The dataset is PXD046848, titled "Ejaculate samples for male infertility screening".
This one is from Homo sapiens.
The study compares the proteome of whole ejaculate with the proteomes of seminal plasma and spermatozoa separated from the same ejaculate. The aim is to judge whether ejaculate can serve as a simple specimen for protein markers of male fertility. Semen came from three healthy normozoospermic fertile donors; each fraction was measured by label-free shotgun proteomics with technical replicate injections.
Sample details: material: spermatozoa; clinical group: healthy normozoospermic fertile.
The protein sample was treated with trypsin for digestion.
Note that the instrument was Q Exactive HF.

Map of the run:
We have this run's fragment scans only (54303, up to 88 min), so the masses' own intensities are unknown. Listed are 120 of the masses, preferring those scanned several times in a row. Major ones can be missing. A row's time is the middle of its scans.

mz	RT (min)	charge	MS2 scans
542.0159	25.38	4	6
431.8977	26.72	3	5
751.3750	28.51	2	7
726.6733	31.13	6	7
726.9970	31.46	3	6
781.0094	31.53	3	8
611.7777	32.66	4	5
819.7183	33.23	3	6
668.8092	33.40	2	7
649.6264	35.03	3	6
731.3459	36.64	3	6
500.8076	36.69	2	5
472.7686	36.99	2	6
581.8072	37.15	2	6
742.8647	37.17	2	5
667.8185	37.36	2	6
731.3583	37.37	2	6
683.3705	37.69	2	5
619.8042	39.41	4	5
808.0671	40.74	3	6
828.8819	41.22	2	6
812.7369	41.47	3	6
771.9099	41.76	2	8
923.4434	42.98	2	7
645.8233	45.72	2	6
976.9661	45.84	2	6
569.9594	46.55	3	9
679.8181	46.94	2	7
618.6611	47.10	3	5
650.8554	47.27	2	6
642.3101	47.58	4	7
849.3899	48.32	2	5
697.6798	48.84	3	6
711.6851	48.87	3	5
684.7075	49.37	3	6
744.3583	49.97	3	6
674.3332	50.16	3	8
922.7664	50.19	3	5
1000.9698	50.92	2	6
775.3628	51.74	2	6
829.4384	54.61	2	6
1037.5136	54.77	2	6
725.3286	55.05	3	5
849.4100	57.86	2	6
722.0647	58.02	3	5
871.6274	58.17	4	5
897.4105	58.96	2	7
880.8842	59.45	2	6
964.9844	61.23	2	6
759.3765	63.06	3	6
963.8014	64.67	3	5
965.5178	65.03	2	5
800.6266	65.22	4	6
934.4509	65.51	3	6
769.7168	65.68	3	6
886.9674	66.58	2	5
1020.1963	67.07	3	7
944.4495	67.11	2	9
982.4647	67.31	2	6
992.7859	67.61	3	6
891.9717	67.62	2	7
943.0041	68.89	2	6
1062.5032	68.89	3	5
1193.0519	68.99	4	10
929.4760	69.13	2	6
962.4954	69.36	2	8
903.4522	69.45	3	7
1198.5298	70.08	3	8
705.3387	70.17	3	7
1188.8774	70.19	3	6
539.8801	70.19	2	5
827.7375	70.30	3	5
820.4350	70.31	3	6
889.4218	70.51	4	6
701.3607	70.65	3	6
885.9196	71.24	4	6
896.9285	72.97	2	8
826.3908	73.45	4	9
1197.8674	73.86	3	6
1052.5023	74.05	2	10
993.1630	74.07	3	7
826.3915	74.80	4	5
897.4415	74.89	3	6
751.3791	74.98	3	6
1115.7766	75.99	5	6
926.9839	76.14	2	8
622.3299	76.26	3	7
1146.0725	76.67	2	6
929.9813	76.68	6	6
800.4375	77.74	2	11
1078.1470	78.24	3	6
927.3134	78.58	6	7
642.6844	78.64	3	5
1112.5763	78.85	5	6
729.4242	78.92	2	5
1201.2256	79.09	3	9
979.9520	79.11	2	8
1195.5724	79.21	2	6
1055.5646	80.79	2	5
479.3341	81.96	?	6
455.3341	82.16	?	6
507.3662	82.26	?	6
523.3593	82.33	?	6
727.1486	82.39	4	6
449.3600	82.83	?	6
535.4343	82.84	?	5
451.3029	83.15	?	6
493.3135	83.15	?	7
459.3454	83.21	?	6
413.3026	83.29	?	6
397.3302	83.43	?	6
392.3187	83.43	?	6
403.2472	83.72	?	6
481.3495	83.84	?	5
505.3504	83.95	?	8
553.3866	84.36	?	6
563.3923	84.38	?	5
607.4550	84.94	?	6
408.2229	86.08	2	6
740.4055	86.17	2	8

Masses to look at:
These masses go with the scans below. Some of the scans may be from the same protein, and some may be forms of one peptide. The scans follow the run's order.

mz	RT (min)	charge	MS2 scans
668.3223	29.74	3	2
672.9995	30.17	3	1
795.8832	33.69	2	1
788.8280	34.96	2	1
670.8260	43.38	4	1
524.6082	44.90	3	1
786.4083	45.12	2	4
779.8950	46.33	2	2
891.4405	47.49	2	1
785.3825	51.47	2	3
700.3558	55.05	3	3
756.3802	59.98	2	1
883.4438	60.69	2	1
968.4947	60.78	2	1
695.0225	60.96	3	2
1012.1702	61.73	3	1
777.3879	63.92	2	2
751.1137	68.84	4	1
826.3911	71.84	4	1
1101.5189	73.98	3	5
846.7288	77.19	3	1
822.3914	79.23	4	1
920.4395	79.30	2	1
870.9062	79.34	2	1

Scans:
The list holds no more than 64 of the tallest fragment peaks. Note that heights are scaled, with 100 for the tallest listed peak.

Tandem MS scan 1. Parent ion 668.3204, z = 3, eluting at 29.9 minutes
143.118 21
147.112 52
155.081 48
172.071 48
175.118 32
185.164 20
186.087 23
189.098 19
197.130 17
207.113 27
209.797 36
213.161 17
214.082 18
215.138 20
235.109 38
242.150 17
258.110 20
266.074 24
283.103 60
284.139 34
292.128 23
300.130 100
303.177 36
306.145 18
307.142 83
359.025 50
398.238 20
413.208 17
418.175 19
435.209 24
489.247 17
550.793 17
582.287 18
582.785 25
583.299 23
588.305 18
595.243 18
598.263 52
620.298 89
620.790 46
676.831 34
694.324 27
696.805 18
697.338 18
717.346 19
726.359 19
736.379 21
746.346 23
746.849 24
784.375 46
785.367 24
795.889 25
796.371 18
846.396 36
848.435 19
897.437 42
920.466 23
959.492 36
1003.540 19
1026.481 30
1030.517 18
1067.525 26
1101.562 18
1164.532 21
Leading candidate: NGQLVVDNHEISVYQC(cam)K - highly likely, 90%
From: Glyceraldehyde-3-phosphate dehydrogenase, testis-specific (GAPDHS, O14556)
Annotation:
147.11	y(1)
172.07	b(2)
283.10	b(3)-NH3
300.13	b(3)
307.14	y(2)
398.24	int GQLV
413.21	b(4)
418.18	y(3)-NH3
435.21	y(3)
489.25	b(9)++
582.29	y(9)++
582.79	y(9)++ 13C
598.26	y(4)
696.81	y(11)++
697.34	y(5)
746.35	y(12)++
746.85	y(12)++ 13C
784.38	y(6)
795.89	y(13)++
897.44	y(7)
1026.48	y(8)

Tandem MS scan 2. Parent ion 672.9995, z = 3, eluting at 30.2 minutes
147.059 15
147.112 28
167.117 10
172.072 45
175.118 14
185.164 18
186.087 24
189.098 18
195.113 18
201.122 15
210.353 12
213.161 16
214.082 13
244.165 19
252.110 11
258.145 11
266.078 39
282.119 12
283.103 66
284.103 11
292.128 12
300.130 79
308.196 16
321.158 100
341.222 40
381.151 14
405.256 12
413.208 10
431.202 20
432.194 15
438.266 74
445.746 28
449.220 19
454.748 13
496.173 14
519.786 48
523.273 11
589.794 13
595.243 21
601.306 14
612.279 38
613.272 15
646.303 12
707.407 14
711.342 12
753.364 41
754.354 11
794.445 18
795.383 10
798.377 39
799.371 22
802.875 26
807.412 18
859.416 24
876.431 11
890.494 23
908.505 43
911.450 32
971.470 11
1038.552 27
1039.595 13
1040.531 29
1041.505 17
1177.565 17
Compared with scan 1, the neutral mass is about 14.04 Da heavier. The peaks in common include scan 1's b(2), b(3), b(4) and y(1). Moved by the same mass, divided by the ion's charge: scan 1's y(12)++ to 753.36.
Leading candidate: NGQLVVDNHEISVYQC(pam)K - highly likely, 90%
From: Glyceraldehyde-3-phosphate dehydrogenase, testis-specific (GAPDHS, O14556)
Annotation:
147.11	y(1)
172.07	b(2)
185.16	int LV-CO
186.09	int GQ
201.12	int IS
213.16	int LV
252.11	int NH
282.12	b(3)-H2O
283.10	b(3)-NH3
292.13	int YQ
300.13	b(3)
321.16	y(2)
381.15	int NHE
413.21	b(4)
431.20	y(3)-H2O
432.19	y(3)-NH3
449.22	y(3)
595.24	y(4)-NH3
601.31	b(11)-H2O++
612.28	y(4)
646.30	y(10)++
711.34	y(5)
753.36	y(12)++
798.38	y(6)
802.88	y(13)++
859.42	y(14)++
911.45	y(7)
1177.57	y(9)

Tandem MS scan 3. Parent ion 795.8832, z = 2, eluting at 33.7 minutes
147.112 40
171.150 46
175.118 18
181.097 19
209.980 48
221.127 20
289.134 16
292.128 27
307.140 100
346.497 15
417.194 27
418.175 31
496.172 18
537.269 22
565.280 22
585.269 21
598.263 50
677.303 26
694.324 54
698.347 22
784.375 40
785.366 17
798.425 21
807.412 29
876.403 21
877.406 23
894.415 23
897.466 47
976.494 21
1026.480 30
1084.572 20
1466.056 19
Compared with scan 1, this peptide measures about 412.19 Da lighter. Recurring here: scan 1's y(1), y(2), y(4), y(6) and y(8).
Leading candidate: VVDNHEISVYQC(cam)K - almost certain, 99%
From: Glyceraldehyde-3-phosphate dehydrogenase, testis-specific (GAPDHS, O14556)
Annotation:
147.11	y(1)
171.15	a(2)
289.13	y(2)-H2O
292.13	int YQ
307.14	y(2)
417.19	y(3)-H2O
418.18	y(3)-NH3
565.28	b(5)
598.26	y(4)
694.32	b(6)
784.38	y(6)
807.41	b(7)
877.41	b(8)-NH3
894.42	b(8)
897.47	y(7)
1026.48	y(8)

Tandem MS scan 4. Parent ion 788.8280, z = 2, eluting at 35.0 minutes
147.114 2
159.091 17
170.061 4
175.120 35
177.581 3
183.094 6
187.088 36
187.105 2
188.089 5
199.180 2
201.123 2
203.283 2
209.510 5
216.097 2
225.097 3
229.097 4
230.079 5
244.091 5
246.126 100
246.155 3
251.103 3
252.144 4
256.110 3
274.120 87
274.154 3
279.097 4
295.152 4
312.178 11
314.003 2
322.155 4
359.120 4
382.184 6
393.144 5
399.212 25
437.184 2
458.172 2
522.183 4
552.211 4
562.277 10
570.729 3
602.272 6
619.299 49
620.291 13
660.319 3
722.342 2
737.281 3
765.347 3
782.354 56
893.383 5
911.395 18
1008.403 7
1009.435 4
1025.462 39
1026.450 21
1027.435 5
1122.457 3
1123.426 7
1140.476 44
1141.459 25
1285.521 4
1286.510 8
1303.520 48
Leading candidate: SWYDNEYGYSHR - almost certain, 99%
From: Glyceraldehyde-3-phosphate dehydrogenase, testis-specific (GAPDHS, O14556)
Annotation:
159.09	imm(W)
175.12	y(1)
225.10	int SH
230.08	int DN
246.13	a(2)
251.10	int YS
256.11	b(2)-H2O
274.12	b(2)
279.10	int YD
295.15	y(2)-NH3
312.18	y(2)
359.12	int DNE
382.18	y(3)-NH3
393.14	int YDN
399.21	y(3)
437.18	b(3)
522.18	int YDNE
552.21	b(4)
562.28	y(4)
602.27	y(5)-NH3
619.30	y(5)
782.35	y(6)
893.38	y(7)-H2O
911.40	y(7)
1025.46	y(8)
1122.46	y(9)-H2O
1140.48	y(9)
1285.52	y(10)-H2O
1286.51	y(10)-NH3
1303.52	y(10)

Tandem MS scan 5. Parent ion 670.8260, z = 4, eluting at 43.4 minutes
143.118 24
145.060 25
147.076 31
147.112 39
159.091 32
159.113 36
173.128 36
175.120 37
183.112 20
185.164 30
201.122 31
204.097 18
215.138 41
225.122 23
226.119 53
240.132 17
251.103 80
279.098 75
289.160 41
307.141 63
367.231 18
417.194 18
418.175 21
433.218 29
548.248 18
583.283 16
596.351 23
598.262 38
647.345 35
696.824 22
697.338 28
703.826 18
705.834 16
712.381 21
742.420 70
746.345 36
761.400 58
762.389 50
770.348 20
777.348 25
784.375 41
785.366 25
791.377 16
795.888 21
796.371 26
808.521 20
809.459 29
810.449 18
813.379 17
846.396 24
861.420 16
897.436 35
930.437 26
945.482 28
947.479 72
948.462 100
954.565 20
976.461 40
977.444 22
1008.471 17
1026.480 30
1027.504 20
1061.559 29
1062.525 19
Leading candidate: GSVEFRN(deam)GQLVVDNHEISVYQC(cam)K selected as M+1 - highly likely, 85%; or other - less likely, 15%
From: Glyceraldehyde-3-phosphate dehydrogenase, testis-specific (GAPDHS, O14556)
Annotation:
145.06	b(2)
147.11	y(1)
226.12	b(3)-H2O
307.14	y(2)
418.18	y(3)-NH3
433.22	int EFR
548.25	int EFRN(deam)
598.26	y(4)
696.82	y(11)++
697.34	y(5)
746.35	y(12)++
784.38	y(6)
791.38	b(7)
795.89	y(13)++
897.44	y(7)
948.46	b(17)++
976.46	b(9)
1008.47	y(8)-H2O
1026.48	y(8)

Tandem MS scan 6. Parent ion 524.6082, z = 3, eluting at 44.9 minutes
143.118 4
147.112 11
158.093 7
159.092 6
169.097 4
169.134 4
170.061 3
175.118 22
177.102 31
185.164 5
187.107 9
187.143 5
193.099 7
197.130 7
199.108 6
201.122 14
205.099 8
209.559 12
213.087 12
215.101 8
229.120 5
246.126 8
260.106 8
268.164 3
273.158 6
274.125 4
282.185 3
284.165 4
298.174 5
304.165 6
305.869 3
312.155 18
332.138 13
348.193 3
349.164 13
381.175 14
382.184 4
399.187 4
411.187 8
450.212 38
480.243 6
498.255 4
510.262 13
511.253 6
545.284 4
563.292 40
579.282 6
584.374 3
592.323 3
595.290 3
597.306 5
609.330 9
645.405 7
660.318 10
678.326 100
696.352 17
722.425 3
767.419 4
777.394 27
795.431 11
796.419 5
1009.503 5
Leading candidate: VPTPDVSVVDLTC(pam)R - highly likely, 90%
From: Glyceraldehyde-3-phosphate dehydrogenase, testis-specific (GAPDHS, O14556)
Annotation:
158.09	y(1)-NH3
169.10	int VS-H2O
169.13	a(2)
175.12	y(1)
187.11	int VS
197.13	b(2)
199.11	int PT
201.12	int DL-CO
213.09	int PD
215.10	int DV
229.12	int DL
298.17	b(3)
312.16	int PDV
332.14	y(2)-NH3
349.16	y(2)
399.19	int PDVS
411.19	int PTPD
450.21	y(3)
498.26	int PDVSV
510.26	b(5)
545.28	y(4)-H2O
563.29	y(4)
609.33	b(6)
660.32	y(5)-H2O
678.33	y(5)
696.35	b(7)
777.39	y(6)
795.43	b(8)
1009.50	b(10)

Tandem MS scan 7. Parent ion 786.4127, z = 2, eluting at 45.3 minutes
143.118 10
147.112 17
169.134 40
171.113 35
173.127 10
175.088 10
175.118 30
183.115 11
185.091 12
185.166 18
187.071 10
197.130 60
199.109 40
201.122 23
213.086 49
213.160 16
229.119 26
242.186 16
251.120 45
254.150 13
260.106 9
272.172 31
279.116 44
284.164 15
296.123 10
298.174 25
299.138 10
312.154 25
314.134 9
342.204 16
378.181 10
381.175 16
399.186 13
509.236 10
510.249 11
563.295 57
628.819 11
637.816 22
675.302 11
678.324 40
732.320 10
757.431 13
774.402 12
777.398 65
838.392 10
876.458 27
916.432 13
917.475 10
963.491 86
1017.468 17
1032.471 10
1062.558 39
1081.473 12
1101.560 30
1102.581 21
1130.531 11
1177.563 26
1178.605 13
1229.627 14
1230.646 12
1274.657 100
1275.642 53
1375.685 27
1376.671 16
Same neutral mass as scan 6, at another charge and at about the same time. Recurring here: that scan's b(2), b(3), b(5), y(1), y(4), y(5) and y(6).
Leading candidate: VPTPDVSVVDLTC(pam)R - more likely than not, 70%; or other - less likely, 30%
From: Glyceraldehyde-3-phosphate dehydrogenase, testis-specific (GAPDHS, O14556), if the peptide is right
Annotation:
169.13	a(2)
171.11	int PT-CO
175.12	y(1)
185.09	int PD-CO
197.13	b(2)
199.11	int PT
201.12	int DL-CO
213.09	int PD
229.12	int DL
296.12	int TPD-H2O
298.17	b(3)
312.15	int PDV
314.13	int TPD
399.19	int PDVS
510.25	b(5)
563.30	y(4)
628.82	y(11)-H2O++
637.82	y(11)++
678.32	y(5)
777.40	y(6)
876.46	y(7)
963.49	y(8)
1062.56	y(9)
1274.66	y(11)
1375.69	y(12)

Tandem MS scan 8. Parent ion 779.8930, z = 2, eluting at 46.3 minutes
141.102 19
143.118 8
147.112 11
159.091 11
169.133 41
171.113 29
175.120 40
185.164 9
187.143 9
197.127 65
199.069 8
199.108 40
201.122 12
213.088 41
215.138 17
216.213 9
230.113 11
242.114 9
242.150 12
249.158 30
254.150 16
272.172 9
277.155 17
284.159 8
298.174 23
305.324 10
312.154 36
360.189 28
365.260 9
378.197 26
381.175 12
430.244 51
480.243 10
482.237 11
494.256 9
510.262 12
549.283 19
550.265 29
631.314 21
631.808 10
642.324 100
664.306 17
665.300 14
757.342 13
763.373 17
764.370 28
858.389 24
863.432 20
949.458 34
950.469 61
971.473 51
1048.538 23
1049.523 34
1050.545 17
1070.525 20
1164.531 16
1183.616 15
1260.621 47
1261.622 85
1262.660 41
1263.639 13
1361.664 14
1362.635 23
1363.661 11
Leading candidate: no reliable match

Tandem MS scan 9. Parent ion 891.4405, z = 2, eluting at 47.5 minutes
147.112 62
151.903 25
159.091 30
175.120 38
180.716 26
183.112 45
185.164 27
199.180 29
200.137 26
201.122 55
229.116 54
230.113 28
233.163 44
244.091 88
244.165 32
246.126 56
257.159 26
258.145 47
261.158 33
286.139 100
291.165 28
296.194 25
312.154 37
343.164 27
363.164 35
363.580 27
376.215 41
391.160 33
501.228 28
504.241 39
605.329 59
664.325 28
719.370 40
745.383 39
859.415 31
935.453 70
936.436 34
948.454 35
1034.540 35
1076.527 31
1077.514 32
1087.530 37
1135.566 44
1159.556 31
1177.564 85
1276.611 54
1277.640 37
Leading candidate: VEGLM(ox)TTVHSYTATQK - highly likely, 90%
From: Glyceraldehyde-3-phosphate dehydrogenase, testis-specific (GAPDHS, O14556)
Annotation:
147.11	y(1)
201.12	a(2)
229.12	b(2)
257.16	y(2)-H2O
258.15	a(3)
286.14	b(3)
376.22	y(3)
935.45	y(8)
1135.57	y(10)

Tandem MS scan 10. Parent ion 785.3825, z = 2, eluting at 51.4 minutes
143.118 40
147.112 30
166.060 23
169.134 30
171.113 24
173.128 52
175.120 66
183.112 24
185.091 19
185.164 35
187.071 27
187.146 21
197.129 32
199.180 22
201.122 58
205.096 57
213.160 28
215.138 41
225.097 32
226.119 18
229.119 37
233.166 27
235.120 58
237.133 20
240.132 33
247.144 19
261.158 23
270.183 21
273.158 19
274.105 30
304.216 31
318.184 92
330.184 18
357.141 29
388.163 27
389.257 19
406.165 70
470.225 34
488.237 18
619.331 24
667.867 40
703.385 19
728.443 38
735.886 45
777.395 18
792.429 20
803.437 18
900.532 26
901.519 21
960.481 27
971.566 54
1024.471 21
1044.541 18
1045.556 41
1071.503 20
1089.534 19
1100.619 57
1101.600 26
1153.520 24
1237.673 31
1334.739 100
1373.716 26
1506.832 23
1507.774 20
Leading candidate: FGIVEGLM(ox)TTVHSY - more likely than not, 75%; or other - less likely, 25%
From: Glyceraldehyde-3-phosphate dehydrogenase, testis-specific (GAPDHS, O14556), if the peptide is right
Annotation:
205.10	b(2)
318.18	b(3)
388.16	y(3)-H2O
406.17	y(3)
1024.47	y(9)
1153.52	y(10)

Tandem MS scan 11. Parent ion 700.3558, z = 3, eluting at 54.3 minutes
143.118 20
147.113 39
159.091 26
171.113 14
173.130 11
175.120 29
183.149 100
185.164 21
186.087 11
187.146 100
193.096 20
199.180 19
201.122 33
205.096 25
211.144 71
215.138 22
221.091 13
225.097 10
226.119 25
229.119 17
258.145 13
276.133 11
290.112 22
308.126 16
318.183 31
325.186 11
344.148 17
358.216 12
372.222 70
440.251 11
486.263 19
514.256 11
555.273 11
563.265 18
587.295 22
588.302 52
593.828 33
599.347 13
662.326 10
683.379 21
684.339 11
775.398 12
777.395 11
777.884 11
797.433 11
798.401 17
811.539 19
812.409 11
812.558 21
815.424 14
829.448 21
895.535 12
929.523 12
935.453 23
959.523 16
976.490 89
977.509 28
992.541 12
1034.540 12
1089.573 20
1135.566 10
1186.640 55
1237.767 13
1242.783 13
Compared with scan 9, this peptide measures about 317.18 Da heavier. Shared peaks include that scan's y(1), y(8) and y(10).
Leading candidate: FGIVEGLM(ox)TTVHSYTATQK - almost certain, 99%
From: Glyceraldehyde-3-phosphate dehydrogenase, testis-specific (GAPDHS, O14556)
Annotation:
147.11	y(1)
205.10	b(2)
258.15	y(2)-NH3
318.18	b(3)
777.40	y(14)++
798.40	y(7)
935.45	y(8)
976.49	y(18)++
1034.54	y(9)
1135.57	y(10)

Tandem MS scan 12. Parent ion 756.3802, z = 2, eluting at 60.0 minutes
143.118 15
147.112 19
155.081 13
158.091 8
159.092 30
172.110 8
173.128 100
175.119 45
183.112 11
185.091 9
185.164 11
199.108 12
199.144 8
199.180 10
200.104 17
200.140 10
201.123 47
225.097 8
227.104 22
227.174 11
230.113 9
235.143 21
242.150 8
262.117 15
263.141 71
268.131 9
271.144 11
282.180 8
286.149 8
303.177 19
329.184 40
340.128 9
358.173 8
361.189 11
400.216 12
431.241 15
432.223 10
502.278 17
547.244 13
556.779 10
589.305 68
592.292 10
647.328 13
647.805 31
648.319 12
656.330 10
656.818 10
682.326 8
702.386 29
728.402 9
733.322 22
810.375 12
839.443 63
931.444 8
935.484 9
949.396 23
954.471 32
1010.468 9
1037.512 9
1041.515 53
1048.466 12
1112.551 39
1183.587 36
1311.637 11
Leading candidate: SIQAASDHISAGAQR - almost certain, 99%
From: Glyceraldehyde-3-phosphate dehydrogenase, testis-specific (GAPDHS, O14556)
Annotation:
158.09	y(1)-NH3
173.13	a(2)
175.12	y(1)
183.11	b(2)-H2O
200.10	int QA
201.12	b(2)
230.11	int AAS
242.15	int IQ
286.15	y(2)-NH3
303.18	y(2)
329.18	b(3)
340.13	int SDH
358.17	int QAAS
400.22	b(4)
431.24	y(4)
502.28	y(5)
556.78	y(11)++
589.31	y(6)
592.29	y(12)++
647.33	y(13)-H2O++
647.81	y(13)-NH3++
656.33	y(13)++
702.39	y(7)
810.38	b(8)
839.44	y(8)
954.47	y(9)
1041.52	y(10)
1112.55	y(11)
1183.59	y(12)
1311.64	y(13)

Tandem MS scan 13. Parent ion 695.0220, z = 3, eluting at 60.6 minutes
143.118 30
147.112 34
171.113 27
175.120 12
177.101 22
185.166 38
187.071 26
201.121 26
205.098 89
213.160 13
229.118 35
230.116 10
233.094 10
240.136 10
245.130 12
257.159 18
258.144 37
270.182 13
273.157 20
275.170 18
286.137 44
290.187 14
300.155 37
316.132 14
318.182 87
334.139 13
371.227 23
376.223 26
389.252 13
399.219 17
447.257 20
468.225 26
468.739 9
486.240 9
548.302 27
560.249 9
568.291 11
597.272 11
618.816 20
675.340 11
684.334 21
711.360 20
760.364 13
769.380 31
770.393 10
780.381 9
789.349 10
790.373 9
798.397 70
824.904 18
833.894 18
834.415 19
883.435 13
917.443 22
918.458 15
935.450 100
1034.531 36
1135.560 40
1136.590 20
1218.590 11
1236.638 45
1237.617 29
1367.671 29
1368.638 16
Relative to scan 11, this peptide measures about 16.00 Da lighter. Recurring here: scan 11's b(2), b(3), y(1), y(7), y(8), y(9) and y(10). Moved by the same mass, divided by the ion's charge: that scan's y(14)++ to 769.38.
Leading candidate: FGIVEGLMTTVHSYTATQK - almost certain, 99%
From: Glyceraldehyde-3-phosphate dehydrogenase, testis-specific (GAPDHS, O14556)
Annotation:
143.12	int GI-CO
147.11	y(1)
171.11	int GI
177.10	a(2)
185.17	int IV-CO
187.07	int EG
201.12	int TV
205.10	b(2)
213.16	int IV
229.12	int VE
233.09	int MT
245.13	int LM
257.16	y(2)-H2O
258.14	y(2)-NH3
270.18	int GIV
275.17	y(2)
286.14	int VEG
290.19	a(3)
300.16	int EGL
316.13	int MTT-H2O
318.18	b(3)
334.14	int MTT
376.22	y(3)
447.26	y(4)
468.23	y(8)++
548.30	y(5)
568.29	y(10)++
618.82	y(11)++
675.34	y(12)-H2O++
684.33	y(12)++
711.36	y(6)
769.38	y(14)++
780.38	y(7)-H2O
798.40	y(7)
824.90	y(15)-H2O++
833.89	y(15)++
883.44	y(16)++
917.44	y(8)-H2O
935.45	y(8)
1034.53	y(9)
1135.56	y(10)
1218.59	y(11)-H2O
1236.64	y(11)
1367.67	y(12)

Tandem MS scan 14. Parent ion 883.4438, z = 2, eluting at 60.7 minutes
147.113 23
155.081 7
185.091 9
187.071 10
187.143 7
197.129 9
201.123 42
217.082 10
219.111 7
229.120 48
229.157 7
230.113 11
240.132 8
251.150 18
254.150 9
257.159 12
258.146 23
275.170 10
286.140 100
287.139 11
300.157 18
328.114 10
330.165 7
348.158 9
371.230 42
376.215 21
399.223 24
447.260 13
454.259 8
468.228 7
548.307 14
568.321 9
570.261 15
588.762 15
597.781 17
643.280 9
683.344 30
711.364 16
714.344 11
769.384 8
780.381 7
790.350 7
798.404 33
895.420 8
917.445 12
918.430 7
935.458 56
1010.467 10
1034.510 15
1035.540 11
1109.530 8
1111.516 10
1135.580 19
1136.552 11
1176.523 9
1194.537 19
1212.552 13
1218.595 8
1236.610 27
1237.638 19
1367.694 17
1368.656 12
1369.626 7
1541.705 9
Against scan 9, this peptide measures about 15.99 Da lighter. The peaks in common include scan 9's b(2), b(3), y(1), y(3), y(8) and y(10).
Leading candidate: VEGLMTTVHSYTATQK - almost certain, 99%
From: Glyceraldehyde-3-phosphate dehydrogenase, testis-specific (GAPDHS, O14556)
Annotation:
147.11	y(1)
187.07	int EG
201.12	a(2)
229.12	b(2)
230.11	int TQ
257.16	y(2)-H2O
258.15	a(3)
275.17	y(2)
286.14	b(3)
300.16	int EGL
371.23	a(4)
376.22	y(3)
399.22	b(4)
447.26	y(4)
468.23	y(8)++
548.31	y(5)
711.36	y(6)
714.34	b(7)-H2O
769.38	y(14)++
780.38	y(7)-H2O
798.40	y(7)
917.45	y(8)-H2O
918.43	y(8)-NH3
935.46	y(8)
1034.51	y(9)
1135.58	y(10)
1218.60	b(11)
1236.61	y(11)

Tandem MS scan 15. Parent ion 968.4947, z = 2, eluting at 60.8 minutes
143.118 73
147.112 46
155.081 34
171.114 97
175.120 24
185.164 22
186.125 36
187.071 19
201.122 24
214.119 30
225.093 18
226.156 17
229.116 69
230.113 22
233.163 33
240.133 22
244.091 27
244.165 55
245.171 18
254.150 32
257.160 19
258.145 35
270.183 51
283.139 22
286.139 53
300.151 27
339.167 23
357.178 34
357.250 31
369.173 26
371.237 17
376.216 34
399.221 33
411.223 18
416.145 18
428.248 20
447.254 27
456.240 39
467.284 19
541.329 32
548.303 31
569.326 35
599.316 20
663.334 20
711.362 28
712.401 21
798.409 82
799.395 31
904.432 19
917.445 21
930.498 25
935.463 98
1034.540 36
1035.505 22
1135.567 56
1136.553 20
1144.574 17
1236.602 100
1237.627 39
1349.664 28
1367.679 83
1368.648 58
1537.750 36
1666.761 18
Relative to scan 13, this peptide measures about 147.07 Da lighter. Recurring here: that scan's y(4), y(5), y(6), y(7), y(8), y(9), y(10) and y(12). Shifted by that mass: that scan's b(3) to 171.11 (b(2) here).
Leading candidate: GIVEGLMTTVHSYTATQK - almost certain, 99%
From: Glyceraldehyde-3-phosphate dehydrogenase, testis-specific (GAPDHS, O14556)
Annotation:
143.12	a(2)
147.11	y(1)
171.11	b(2)
187.07	int EG
201.12	int TV
229.12	int VE
230.11	int TQ
257.16	y(2)-H2O
258.15	y(2)-NH3
270.18	b(3)
286.14	int VEG
376.22	y(3)
399.22	b(4)
428.25	a(5)
447.25	y(4)
456.24	b(5)
541.33	a(6)
548.30	y(5)
569.33	b(6)
711.36	y(6)
798.41	y(7)
917.45	y(8)-H2O
935.46	y(8)
1034.54	y(9)
1135.57	y(10)
1236.60	y(11)
1349.66	y(12)-H2O
1367.68	y(12)
1537.75	y(14)

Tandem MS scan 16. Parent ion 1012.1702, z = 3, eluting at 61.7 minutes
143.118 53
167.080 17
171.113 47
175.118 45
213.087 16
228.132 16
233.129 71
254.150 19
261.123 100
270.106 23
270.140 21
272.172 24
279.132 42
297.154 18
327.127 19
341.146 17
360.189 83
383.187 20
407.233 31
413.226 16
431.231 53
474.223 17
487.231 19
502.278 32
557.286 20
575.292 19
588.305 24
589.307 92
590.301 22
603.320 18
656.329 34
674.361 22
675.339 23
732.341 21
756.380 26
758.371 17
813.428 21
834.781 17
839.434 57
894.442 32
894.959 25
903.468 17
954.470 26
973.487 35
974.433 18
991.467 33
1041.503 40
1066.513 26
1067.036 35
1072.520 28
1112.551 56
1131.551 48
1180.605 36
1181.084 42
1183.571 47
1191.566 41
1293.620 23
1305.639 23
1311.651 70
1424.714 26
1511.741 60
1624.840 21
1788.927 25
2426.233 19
Leading candidate: no confident match

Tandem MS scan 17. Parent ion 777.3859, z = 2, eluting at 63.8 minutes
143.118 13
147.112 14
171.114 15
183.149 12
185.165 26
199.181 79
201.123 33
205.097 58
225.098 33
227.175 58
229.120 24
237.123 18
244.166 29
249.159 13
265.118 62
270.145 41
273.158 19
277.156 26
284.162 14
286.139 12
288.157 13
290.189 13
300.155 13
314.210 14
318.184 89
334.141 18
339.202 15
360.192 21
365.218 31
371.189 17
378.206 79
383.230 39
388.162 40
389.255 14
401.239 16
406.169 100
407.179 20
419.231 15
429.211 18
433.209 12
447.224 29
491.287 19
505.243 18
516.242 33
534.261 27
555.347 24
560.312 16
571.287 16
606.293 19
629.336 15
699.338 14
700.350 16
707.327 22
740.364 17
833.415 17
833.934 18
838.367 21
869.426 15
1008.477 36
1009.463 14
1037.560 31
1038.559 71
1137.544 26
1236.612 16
Against scan 13, this peptide measures about 529.29 Da lighter. Shared peaks include scan 13's b(2) and b(3). Shifted by that mass: scan 13's y(8) to 406.17 (y(3) here), y(9) to 505.24 (y(4) here), y(12) to 838.37 (y(7) here).
Leading candidate: FGIVEGLMTTVHSY - almost certain, 99%
From: Glyceraldehyde-3-phosphate dehydrogenase, testis-specific (GAPDHS, O14556)
Annotation:
205.10	b(2)
286.14	int VEG
290.19	a(3)
300.16	int EGL
318.18	b(3)
334.14	int MTT
388.16	y(3)-H2O
406.17	y(3)
433.21	int MTTV
505.24	y(4)
606.29	y(5)
707.33	y(6)
838.37	y(7)
1008.48	y(9)
1137.54	y(10)
1236.61	y(11)

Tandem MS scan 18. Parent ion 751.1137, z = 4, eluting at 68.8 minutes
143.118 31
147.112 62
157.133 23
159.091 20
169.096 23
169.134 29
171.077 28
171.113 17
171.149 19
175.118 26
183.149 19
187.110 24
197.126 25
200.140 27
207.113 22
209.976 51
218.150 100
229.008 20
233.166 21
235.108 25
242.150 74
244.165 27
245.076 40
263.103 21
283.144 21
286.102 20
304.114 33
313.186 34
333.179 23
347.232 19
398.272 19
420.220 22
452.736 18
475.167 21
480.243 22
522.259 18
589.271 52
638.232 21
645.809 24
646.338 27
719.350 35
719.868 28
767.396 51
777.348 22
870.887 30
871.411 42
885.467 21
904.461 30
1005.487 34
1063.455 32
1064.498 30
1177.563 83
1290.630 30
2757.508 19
Leading candidate: AGILAYTEDEVVSTDFLGDTHSSIFDAK - highly likely, 90%
From: Glyceraldehyde-3-phosphate dehydrogenase, testis-specific (GAPDHS, O14556)
Annotation:
147.11	y(1)
200.14	y(2)-H2O
218.15	y(2)
242.15	b(3)
286.10	int STD-H2O
304.11	int STD
333.18	y(3)
452.74	y(8)++
475.17	int TEDE
480.24	y(4)
589.27	y(11)++
645.81	y(12)++
719.35	y(13)++
767.40	y(7)
904.46	y(8)
1005.49	y(9)
1177.56	y(11)
1290.63	y(12)

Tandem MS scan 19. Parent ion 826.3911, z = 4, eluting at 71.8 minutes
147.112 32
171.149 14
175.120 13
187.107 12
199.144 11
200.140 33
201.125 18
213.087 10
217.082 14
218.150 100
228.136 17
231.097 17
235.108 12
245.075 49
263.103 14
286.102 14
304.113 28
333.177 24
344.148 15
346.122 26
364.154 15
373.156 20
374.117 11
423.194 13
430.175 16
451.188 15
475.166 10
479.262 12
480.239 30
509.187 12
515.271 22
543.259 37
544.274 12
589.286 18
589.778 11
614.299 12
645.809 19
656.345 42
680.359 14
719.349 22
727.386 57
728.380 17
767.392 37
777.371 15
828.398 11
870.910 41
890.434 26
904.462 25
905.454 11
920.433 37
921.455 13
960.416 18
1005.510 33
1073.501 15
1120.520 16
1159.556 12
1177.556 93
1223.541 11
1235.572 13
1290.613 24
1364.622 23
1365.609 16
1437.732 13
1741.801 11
Relative to scan 18, this peptide measures about 301.11 Da heavier. Recurring here: that scan's y(3), y(4), y(7), y(8), y(11), y(12), y(12)++ and y(13)++. Moved by the same mass: scan 18's b(3) to 543.26 (b(6) here).
Leading candidate: GPM(ox)AGILAYTEDEVVSTDFLGDTHSSIFDAK - almost certain, 98%
From: Glyceraldehyde-3-phosphate dehydrogenase, testis-specific (GAPDHS, O14556)
Annotation:
147.11	y(1)
171.15	int VV-CO
187.11	int VS
199.14	int VV
200.14	y(2)-H2O
201.13	y(2)-NH3
213.09	int TE-H2O
217.08	int TD
218.15	y(2)
231.10	int TE
235.11	int AY
245.08	int ED
263.10	int DF
286.10	int STD-H2O
304.11	int STD
333.18	y(3)
346.12	int TED
373.16	b(4)
374.12	int EDE
430.18	b(5)
475.17	int TEDE
479.26	b(6)-CH4SO
480.24	y(4)
509.19	int YTED
543.26	b(6)
589.29	y(11)++
645.81	y(12)++
656.35	b(7)
680.36	y(6)
719.35	y(13)++
727.39	b(8)
767.39	y(7)
870.91	y(16)++
890.43	b(9)
904.46	y(8)
920.43	y(17)++
1005.51	y(9)
1120.52	b(11)
1159.56	y(11)-H2O
1177.56	y(11)
1235.57	b(12)
1290.61	y(12)
1364.62	b(13)

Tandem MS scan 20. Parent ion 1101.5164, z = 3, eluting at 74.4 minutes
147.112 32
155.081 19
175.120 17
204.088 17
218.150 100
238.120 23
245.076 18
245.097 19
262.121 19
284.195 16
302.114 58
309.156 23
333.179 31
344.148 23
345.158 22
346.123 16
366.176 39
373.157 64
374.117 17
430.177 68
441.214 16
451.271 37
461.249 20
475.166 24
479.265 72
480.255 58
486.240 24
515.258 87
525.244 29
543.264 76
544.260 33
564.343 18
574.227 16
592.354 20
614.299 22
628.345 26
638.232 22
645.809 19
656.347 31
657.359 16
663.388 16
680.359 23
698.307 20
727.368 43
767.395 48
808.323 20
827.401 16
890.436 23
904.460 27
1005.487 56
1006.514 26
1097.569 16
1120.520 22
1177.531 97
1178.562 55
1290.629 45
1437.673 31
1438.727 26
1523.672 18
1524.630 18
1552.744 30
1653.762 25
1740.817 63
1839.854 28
Same neutral mass as scan 19, in a different charge state, but 3 min later. Recurring here: that scan's y(2), y(3), y(6), y(7), y(8), y(11), y(12) and y(12)++.
Leading candidate: GPM(ox)AGILAYTEDEVVSTDFLGDTHSSIFDAK - almost certain, 99%
From: Glyceraldehyde-3-phosphate dehydrogenase, testis-specific (GAPDHS, O14556)
Annotation:
147.11	y(1)
155.08	b(2)
218.15	y(2)
238.12	b(3)-CH4SO
245.08	int ED
245.10	int PM(ox)
284.20	int GIL
302.11	b(3)
309.16	b(4)-CH4SO
333.18	y(3)
345.16	a(4)
346.12	int TED
366.18	b(5)-CH4SO
373.16	b(4)
374.12	int EDE
430.18	b(5)
475.17	int TEDE
480.26	y(4)
486.24	int PM(ox)AGI
525.24	b(6)-H2O
543.26	b(6)
628.35	a(7)
645.81	y(12)++
656.35	b(7)
680.36	y(6)
727.37	b(8)
767.40	y(7)
827.40	y(15)++
890.44	b(9)
904.46	y(8)
1005.49	y(9)
1120.52	b(11)
1177.53	y(11)
1290.63	y(12)
1437.67	y(13)
1552.74	y(14)
1653.76	y(15)
1740.82	y(16)
1839.85	y(17)

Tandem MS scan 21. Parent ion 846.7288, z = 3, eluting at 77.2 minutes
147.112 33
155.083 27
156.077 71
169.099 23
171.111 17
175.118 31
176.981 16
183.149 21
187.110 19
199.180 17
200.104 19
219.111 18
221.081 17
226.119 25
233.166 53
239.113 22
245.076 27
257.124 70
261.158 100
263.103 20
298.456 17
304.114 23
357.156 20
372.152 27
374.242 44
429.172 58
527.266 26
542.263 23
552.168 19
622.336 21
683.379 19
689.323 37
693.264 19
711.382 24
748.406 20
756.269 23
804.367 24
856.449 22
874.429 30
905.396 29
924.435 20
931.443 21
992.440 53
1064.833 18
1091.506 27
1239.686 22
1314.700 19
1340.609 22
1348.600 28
Leading candidate: GPMAGILAYTEDEVVSTDFLGDTH - almost certain, 99%
From: Glyceraldehyde-3-phosphate dehydrogenase, testis-specific (GAPDHS, O14556)
Annotation:
155.08	b(2)
156.08	y(1)
171.11	int GI
233.17	int FL-CO
239.11	y(2)-H2O
245.08	int ED
257.12	y(2)
261.16	int FL
263.10	int DF
304.11	int STD
357.16	b(4)
372.15	y(3)
429.17	y(4)
527.27	b(6)
542.26	y(5)
622.34	b(7)-H2O
689.32	y(6)
711.38	b(8)
804.37	y(7)
856.45	b(9)-H2O
905.40	y(8)
992.44	y(9)
1091.51	y(10)
1348.60	b(13)

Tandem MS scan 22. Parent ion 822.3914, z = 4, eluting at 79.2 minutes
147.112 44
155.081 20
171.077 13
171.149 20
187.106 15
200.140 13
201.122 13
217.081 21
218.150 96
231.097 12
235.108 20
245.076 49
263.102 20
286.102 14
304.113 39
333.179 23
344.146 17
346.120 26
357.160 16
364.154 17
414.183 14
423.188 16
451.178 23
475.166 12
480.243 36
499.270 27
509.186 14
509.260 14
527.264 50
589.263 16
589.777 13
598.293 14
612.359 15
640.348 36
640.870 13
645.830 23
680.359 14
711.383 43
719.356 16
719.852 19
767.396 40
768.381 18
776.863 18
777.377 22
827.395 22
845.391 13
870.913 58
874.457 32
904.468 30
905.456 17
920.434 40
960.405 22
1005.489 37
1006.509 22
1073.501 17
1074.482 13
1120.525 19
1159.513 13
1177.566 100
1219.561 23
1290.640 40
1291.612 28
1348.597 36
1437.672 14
Compared with scan 20, the neutral mass is about 15.99 Da lighter. Shared peaks include scan 20's y(3), y(4), y(6), y(7), y(8), y(9), y(12) and y(15)++. Moved by the same mass: that scan's b(4) to 357.16, b(5) to 414.18, b(6) to 527.26, b(7) to 640.35, b(8) to 711.38.
Leading candidate: GPMAGILAYTEDEVVSTDFLGDTHSSIFDAK - almost certain, 99%
From: Glyceraldehyde-3-phosphate dehydrogenase, testis-specific (GAPDHS, O14556)
Annotation:
147.11	y(1)
155.08	b(2)
187.11	int VS
200.14	y(2)-H2O
201.12	y(2)-NH3
217.08	int TD
218.15	y(2)
231.10	int TE
235.11	int AY
245.08	int ED
263.10	int DF
286.10	int STD-H2O
304.11	int STD
333.18	y(3)
344.15	int DEV
357.16	b(4)
414.18	b(5)
475.17	int TEDE
480.24	y(4)
499.27	a(6)
509.19	int YTED
509.26	b(6)-H2O
527.26	b(6)
640.35	b(7)
645.83	y(12)++
680.36	y(6)
711.38	b(8)
719.36	y(13)++
719.85	y(13)++ 13C
767.40	y(7)
776.86	y(14)++
827.40	y(15)++
870.91	y(16)++
874.46	b(9)
904.47	y(8)
920.43	y(17)++
1005.49	y(9)
1120.53	y(10)
1177.57	y(11)
1219.56	b(12)
1290.64	y(12)
1348.60	b(13)

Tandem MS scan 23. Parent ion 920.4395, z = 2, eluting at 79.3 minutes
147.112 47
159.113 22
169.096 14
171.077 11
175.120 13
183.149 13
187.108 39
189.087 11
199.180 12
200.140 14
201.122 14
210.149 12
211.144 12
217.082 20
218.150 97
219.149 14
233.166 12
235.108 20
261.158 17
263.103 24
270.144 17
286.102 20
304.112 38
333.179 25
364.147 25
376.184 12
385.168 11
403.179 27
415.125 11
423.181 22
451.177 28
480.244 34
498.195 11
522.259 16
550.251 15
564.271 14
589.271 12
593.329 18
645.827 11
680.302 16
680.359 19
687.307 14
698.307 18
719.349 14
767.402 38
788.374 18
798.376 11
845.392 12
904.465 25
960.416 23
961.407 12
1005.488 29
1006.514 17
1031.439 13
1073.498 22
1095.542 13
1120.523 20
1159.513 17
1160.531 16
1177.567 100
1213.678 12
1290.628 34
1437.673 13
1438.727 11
Relative to scan 18, this peptide measures about 1161.56 Da lighter. The peaks in common include that scan's y(4), y(7), y(8), y(9), y(11), y(11)++, y(12) and y(13)++.
Leading candidate: VSTDFLGDTHSSIFDAK - almost certain, 99%
From: Glyceraldehyde-3-phosphate dehydrogenase, testis-specific (GAPDHS, O14556)
Annotation:
147.11	y(1)
159.11	a(2)
169.10	b(2)-H2O
171.08	int ST-H2O
187.11	b(2)
189.09	int ST
200.14	y(2)-H2O
201.12	y(2)-NH3
217.08	int TD
218.15	y(2)
233.17	int FL-CO
235.11	int DF-CO
261.16	int FL
263.10	int DF
270.14	b(3)-H2O
286.10	int STD-H2O
304.11	int STD
333.18	y(3)
376.18	int DFL
385.17	b(4)-H2O
403.18	b(4)
480.24	y(4)
522.26	a(5)
550.25	b(5)
589.27	y(11)++
593.33	y(5)
645.83	y(12)++
680.36	y(6)
719.35	y(13)++
767.40	y(7)
904.47	y(8)
1005.49	y(9)
1073.50	b(10)
1120.52	y(10)
1160.53	b(11)
1177.57	y(11)
1290.63	y(12)
1437.67	y(13)

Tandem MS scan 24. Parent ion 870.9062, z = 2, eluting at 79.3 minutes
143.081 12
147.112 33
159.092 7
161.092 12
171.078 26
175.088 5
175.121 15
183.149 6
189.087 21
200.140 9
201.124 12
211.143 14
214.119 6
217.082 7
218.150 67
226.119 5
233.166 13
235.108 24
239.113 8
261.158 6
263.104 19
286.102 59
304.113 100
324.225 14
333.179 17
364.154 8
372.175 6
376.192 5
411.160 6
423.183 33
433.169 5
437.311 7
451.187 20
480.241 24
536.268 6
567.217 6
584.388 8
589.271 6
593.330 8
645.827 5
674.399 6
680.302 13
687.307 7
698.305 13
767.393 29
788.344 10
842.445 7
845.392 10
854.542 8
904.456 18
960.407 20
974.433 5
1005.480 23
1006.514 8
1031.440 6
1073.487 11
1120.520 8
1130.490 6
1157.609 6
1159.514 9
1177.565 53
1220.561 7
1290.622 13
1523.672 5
Compared with scan 23, the neutral mass is about 99.07 Da lighter. Shared peaks include that scan's y(7), y(8), y(9), y(10), y(11), y(11)++, y(12) and y(12)++. Moved by the same mass: that scan's b(4) to 304.11 (b(3) here), b(5) to 451.19 (b(4) here), b(10) to 974.43 (b(9) here).
Leading candidate: STDFLGDTHSSIFDAK - almost certain, 99%
From: Glyceraldehyde-3-phosphate dehydrogenase, testis-specific (GAPDHS, O14556)
Annotation:
147.11	y(1)
161.09	a(2)
171.08	b(2)-H2O
189.09	b(2)
200.14	y(2)-H2O
201.12	y(2)-NH3
217.08	int TD
218.15	y(2)
233.17	int FL-CO
235.11	int DF-CO
239.11	int TH
261.16	int FL
263.10	int DF
286.10	b(3)-H2O
304.11	b(3)
333.18	y(3)
411.16	int GDTH
433.17	b(4)-H2O
451.19	b(4)
480.24	y(4)
589.27	y(11)++
593.33	y(5)
645.83	y(12)++
767.39	y(7)
904.46	y(8)
974.43	b(9)
1005.48	y(9)
1120.52	y(10)
1130.49	b(11)-H2O
1177.57	y(11)
1290.62	y(12)
1523.67	b(14)

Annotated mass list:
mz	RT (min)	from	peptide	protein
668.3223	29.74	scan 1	NGQLVVDNHEISVYQC(cam)K	GAPDHS
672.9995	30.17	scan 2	NGQLVVDNHEISVYQC(pam)K	GAPDHS
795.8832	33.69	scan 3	VVDNHEISVYQC(cam)K	GAPDHS
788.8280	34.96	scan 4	SWYDNEYGYSHR	GAPDHS
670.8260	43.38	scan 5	GSVEFRN(deam)GQLVVDNHEISVYQC(cam)K selected as M+1	GAPDHS
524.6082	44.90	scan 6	VPTPDVSVVDLTC(pam)R	GAPDHS
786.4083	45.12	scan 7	VPTPDVSVVDLTC(pam)R (uncertain)	GAPDHS, if the peptide is right
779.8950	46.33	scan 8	no label	-
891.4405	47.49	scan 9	VEGLM(ox)TTVHSYTATQK	GAPDHS
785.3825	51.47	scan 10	FGIVEGLM(ox)TTVHSY (uncertain)	GAPDHS, if the peptide is right
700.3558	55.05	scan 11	FGIVEGLM(ox)TTVHSYTATQK	GAPDHS
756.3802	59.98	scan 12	SIQAASDHISAGAQR	GAPDHS
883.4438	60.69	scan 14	VEGLMTTVHSYTATQK	GAPDHS
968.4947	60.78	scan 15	GIVEGLMTTVHSYTATQK	GAPDHS
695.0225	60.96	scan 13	FGIVEGLMTTVHSYTATQK	GAPDHS
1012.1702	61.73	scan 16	no label	-
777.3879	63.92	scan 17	FGIVEGLMTTVHSY	GAPDHS
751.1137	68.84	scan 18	AGILAYTEDEVVSTDFLGDTHSSIFDAK	GAPDHS
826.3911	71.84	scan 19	GPM(ox)AGILAYTEDEVVSTDFLGDTHSSIFDAK	GAPDHS
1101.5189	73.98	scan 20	GPM(ox)AGILAYTEDEVVSTDFLGDTHSSIFDAK	GAPDHS
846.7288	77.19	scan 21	GPMAGILAYTEDEVVSTDFLGDTH	GAPDHS
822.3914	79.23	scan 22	GPMAGILAYTEDEVVSTDFLGDTHSSIFDAK	GAPDHS
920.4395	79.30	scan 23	VSTDFLGDTHSSIFDAK	GAPDHS
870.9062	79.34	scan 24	STDFLGDTHSSIFDAK	GAPDHS

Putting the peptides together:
- Scans 1, 2, 3, 4, 5, 6, 9, 11, 12, 13, 14, 15, 17, 18, 19, 20, 21, 22, 23 and 24: 15 peptides of Glyceraldehyde-3-phosphate dehydrogenase, testis-specific (GAPDHS, O14556). These scans cover residues 129-151, 175-189, 240-258, 307-320, 340-370 and 384-395 of its 408 residues. Scans 7 and 10 may belong here too.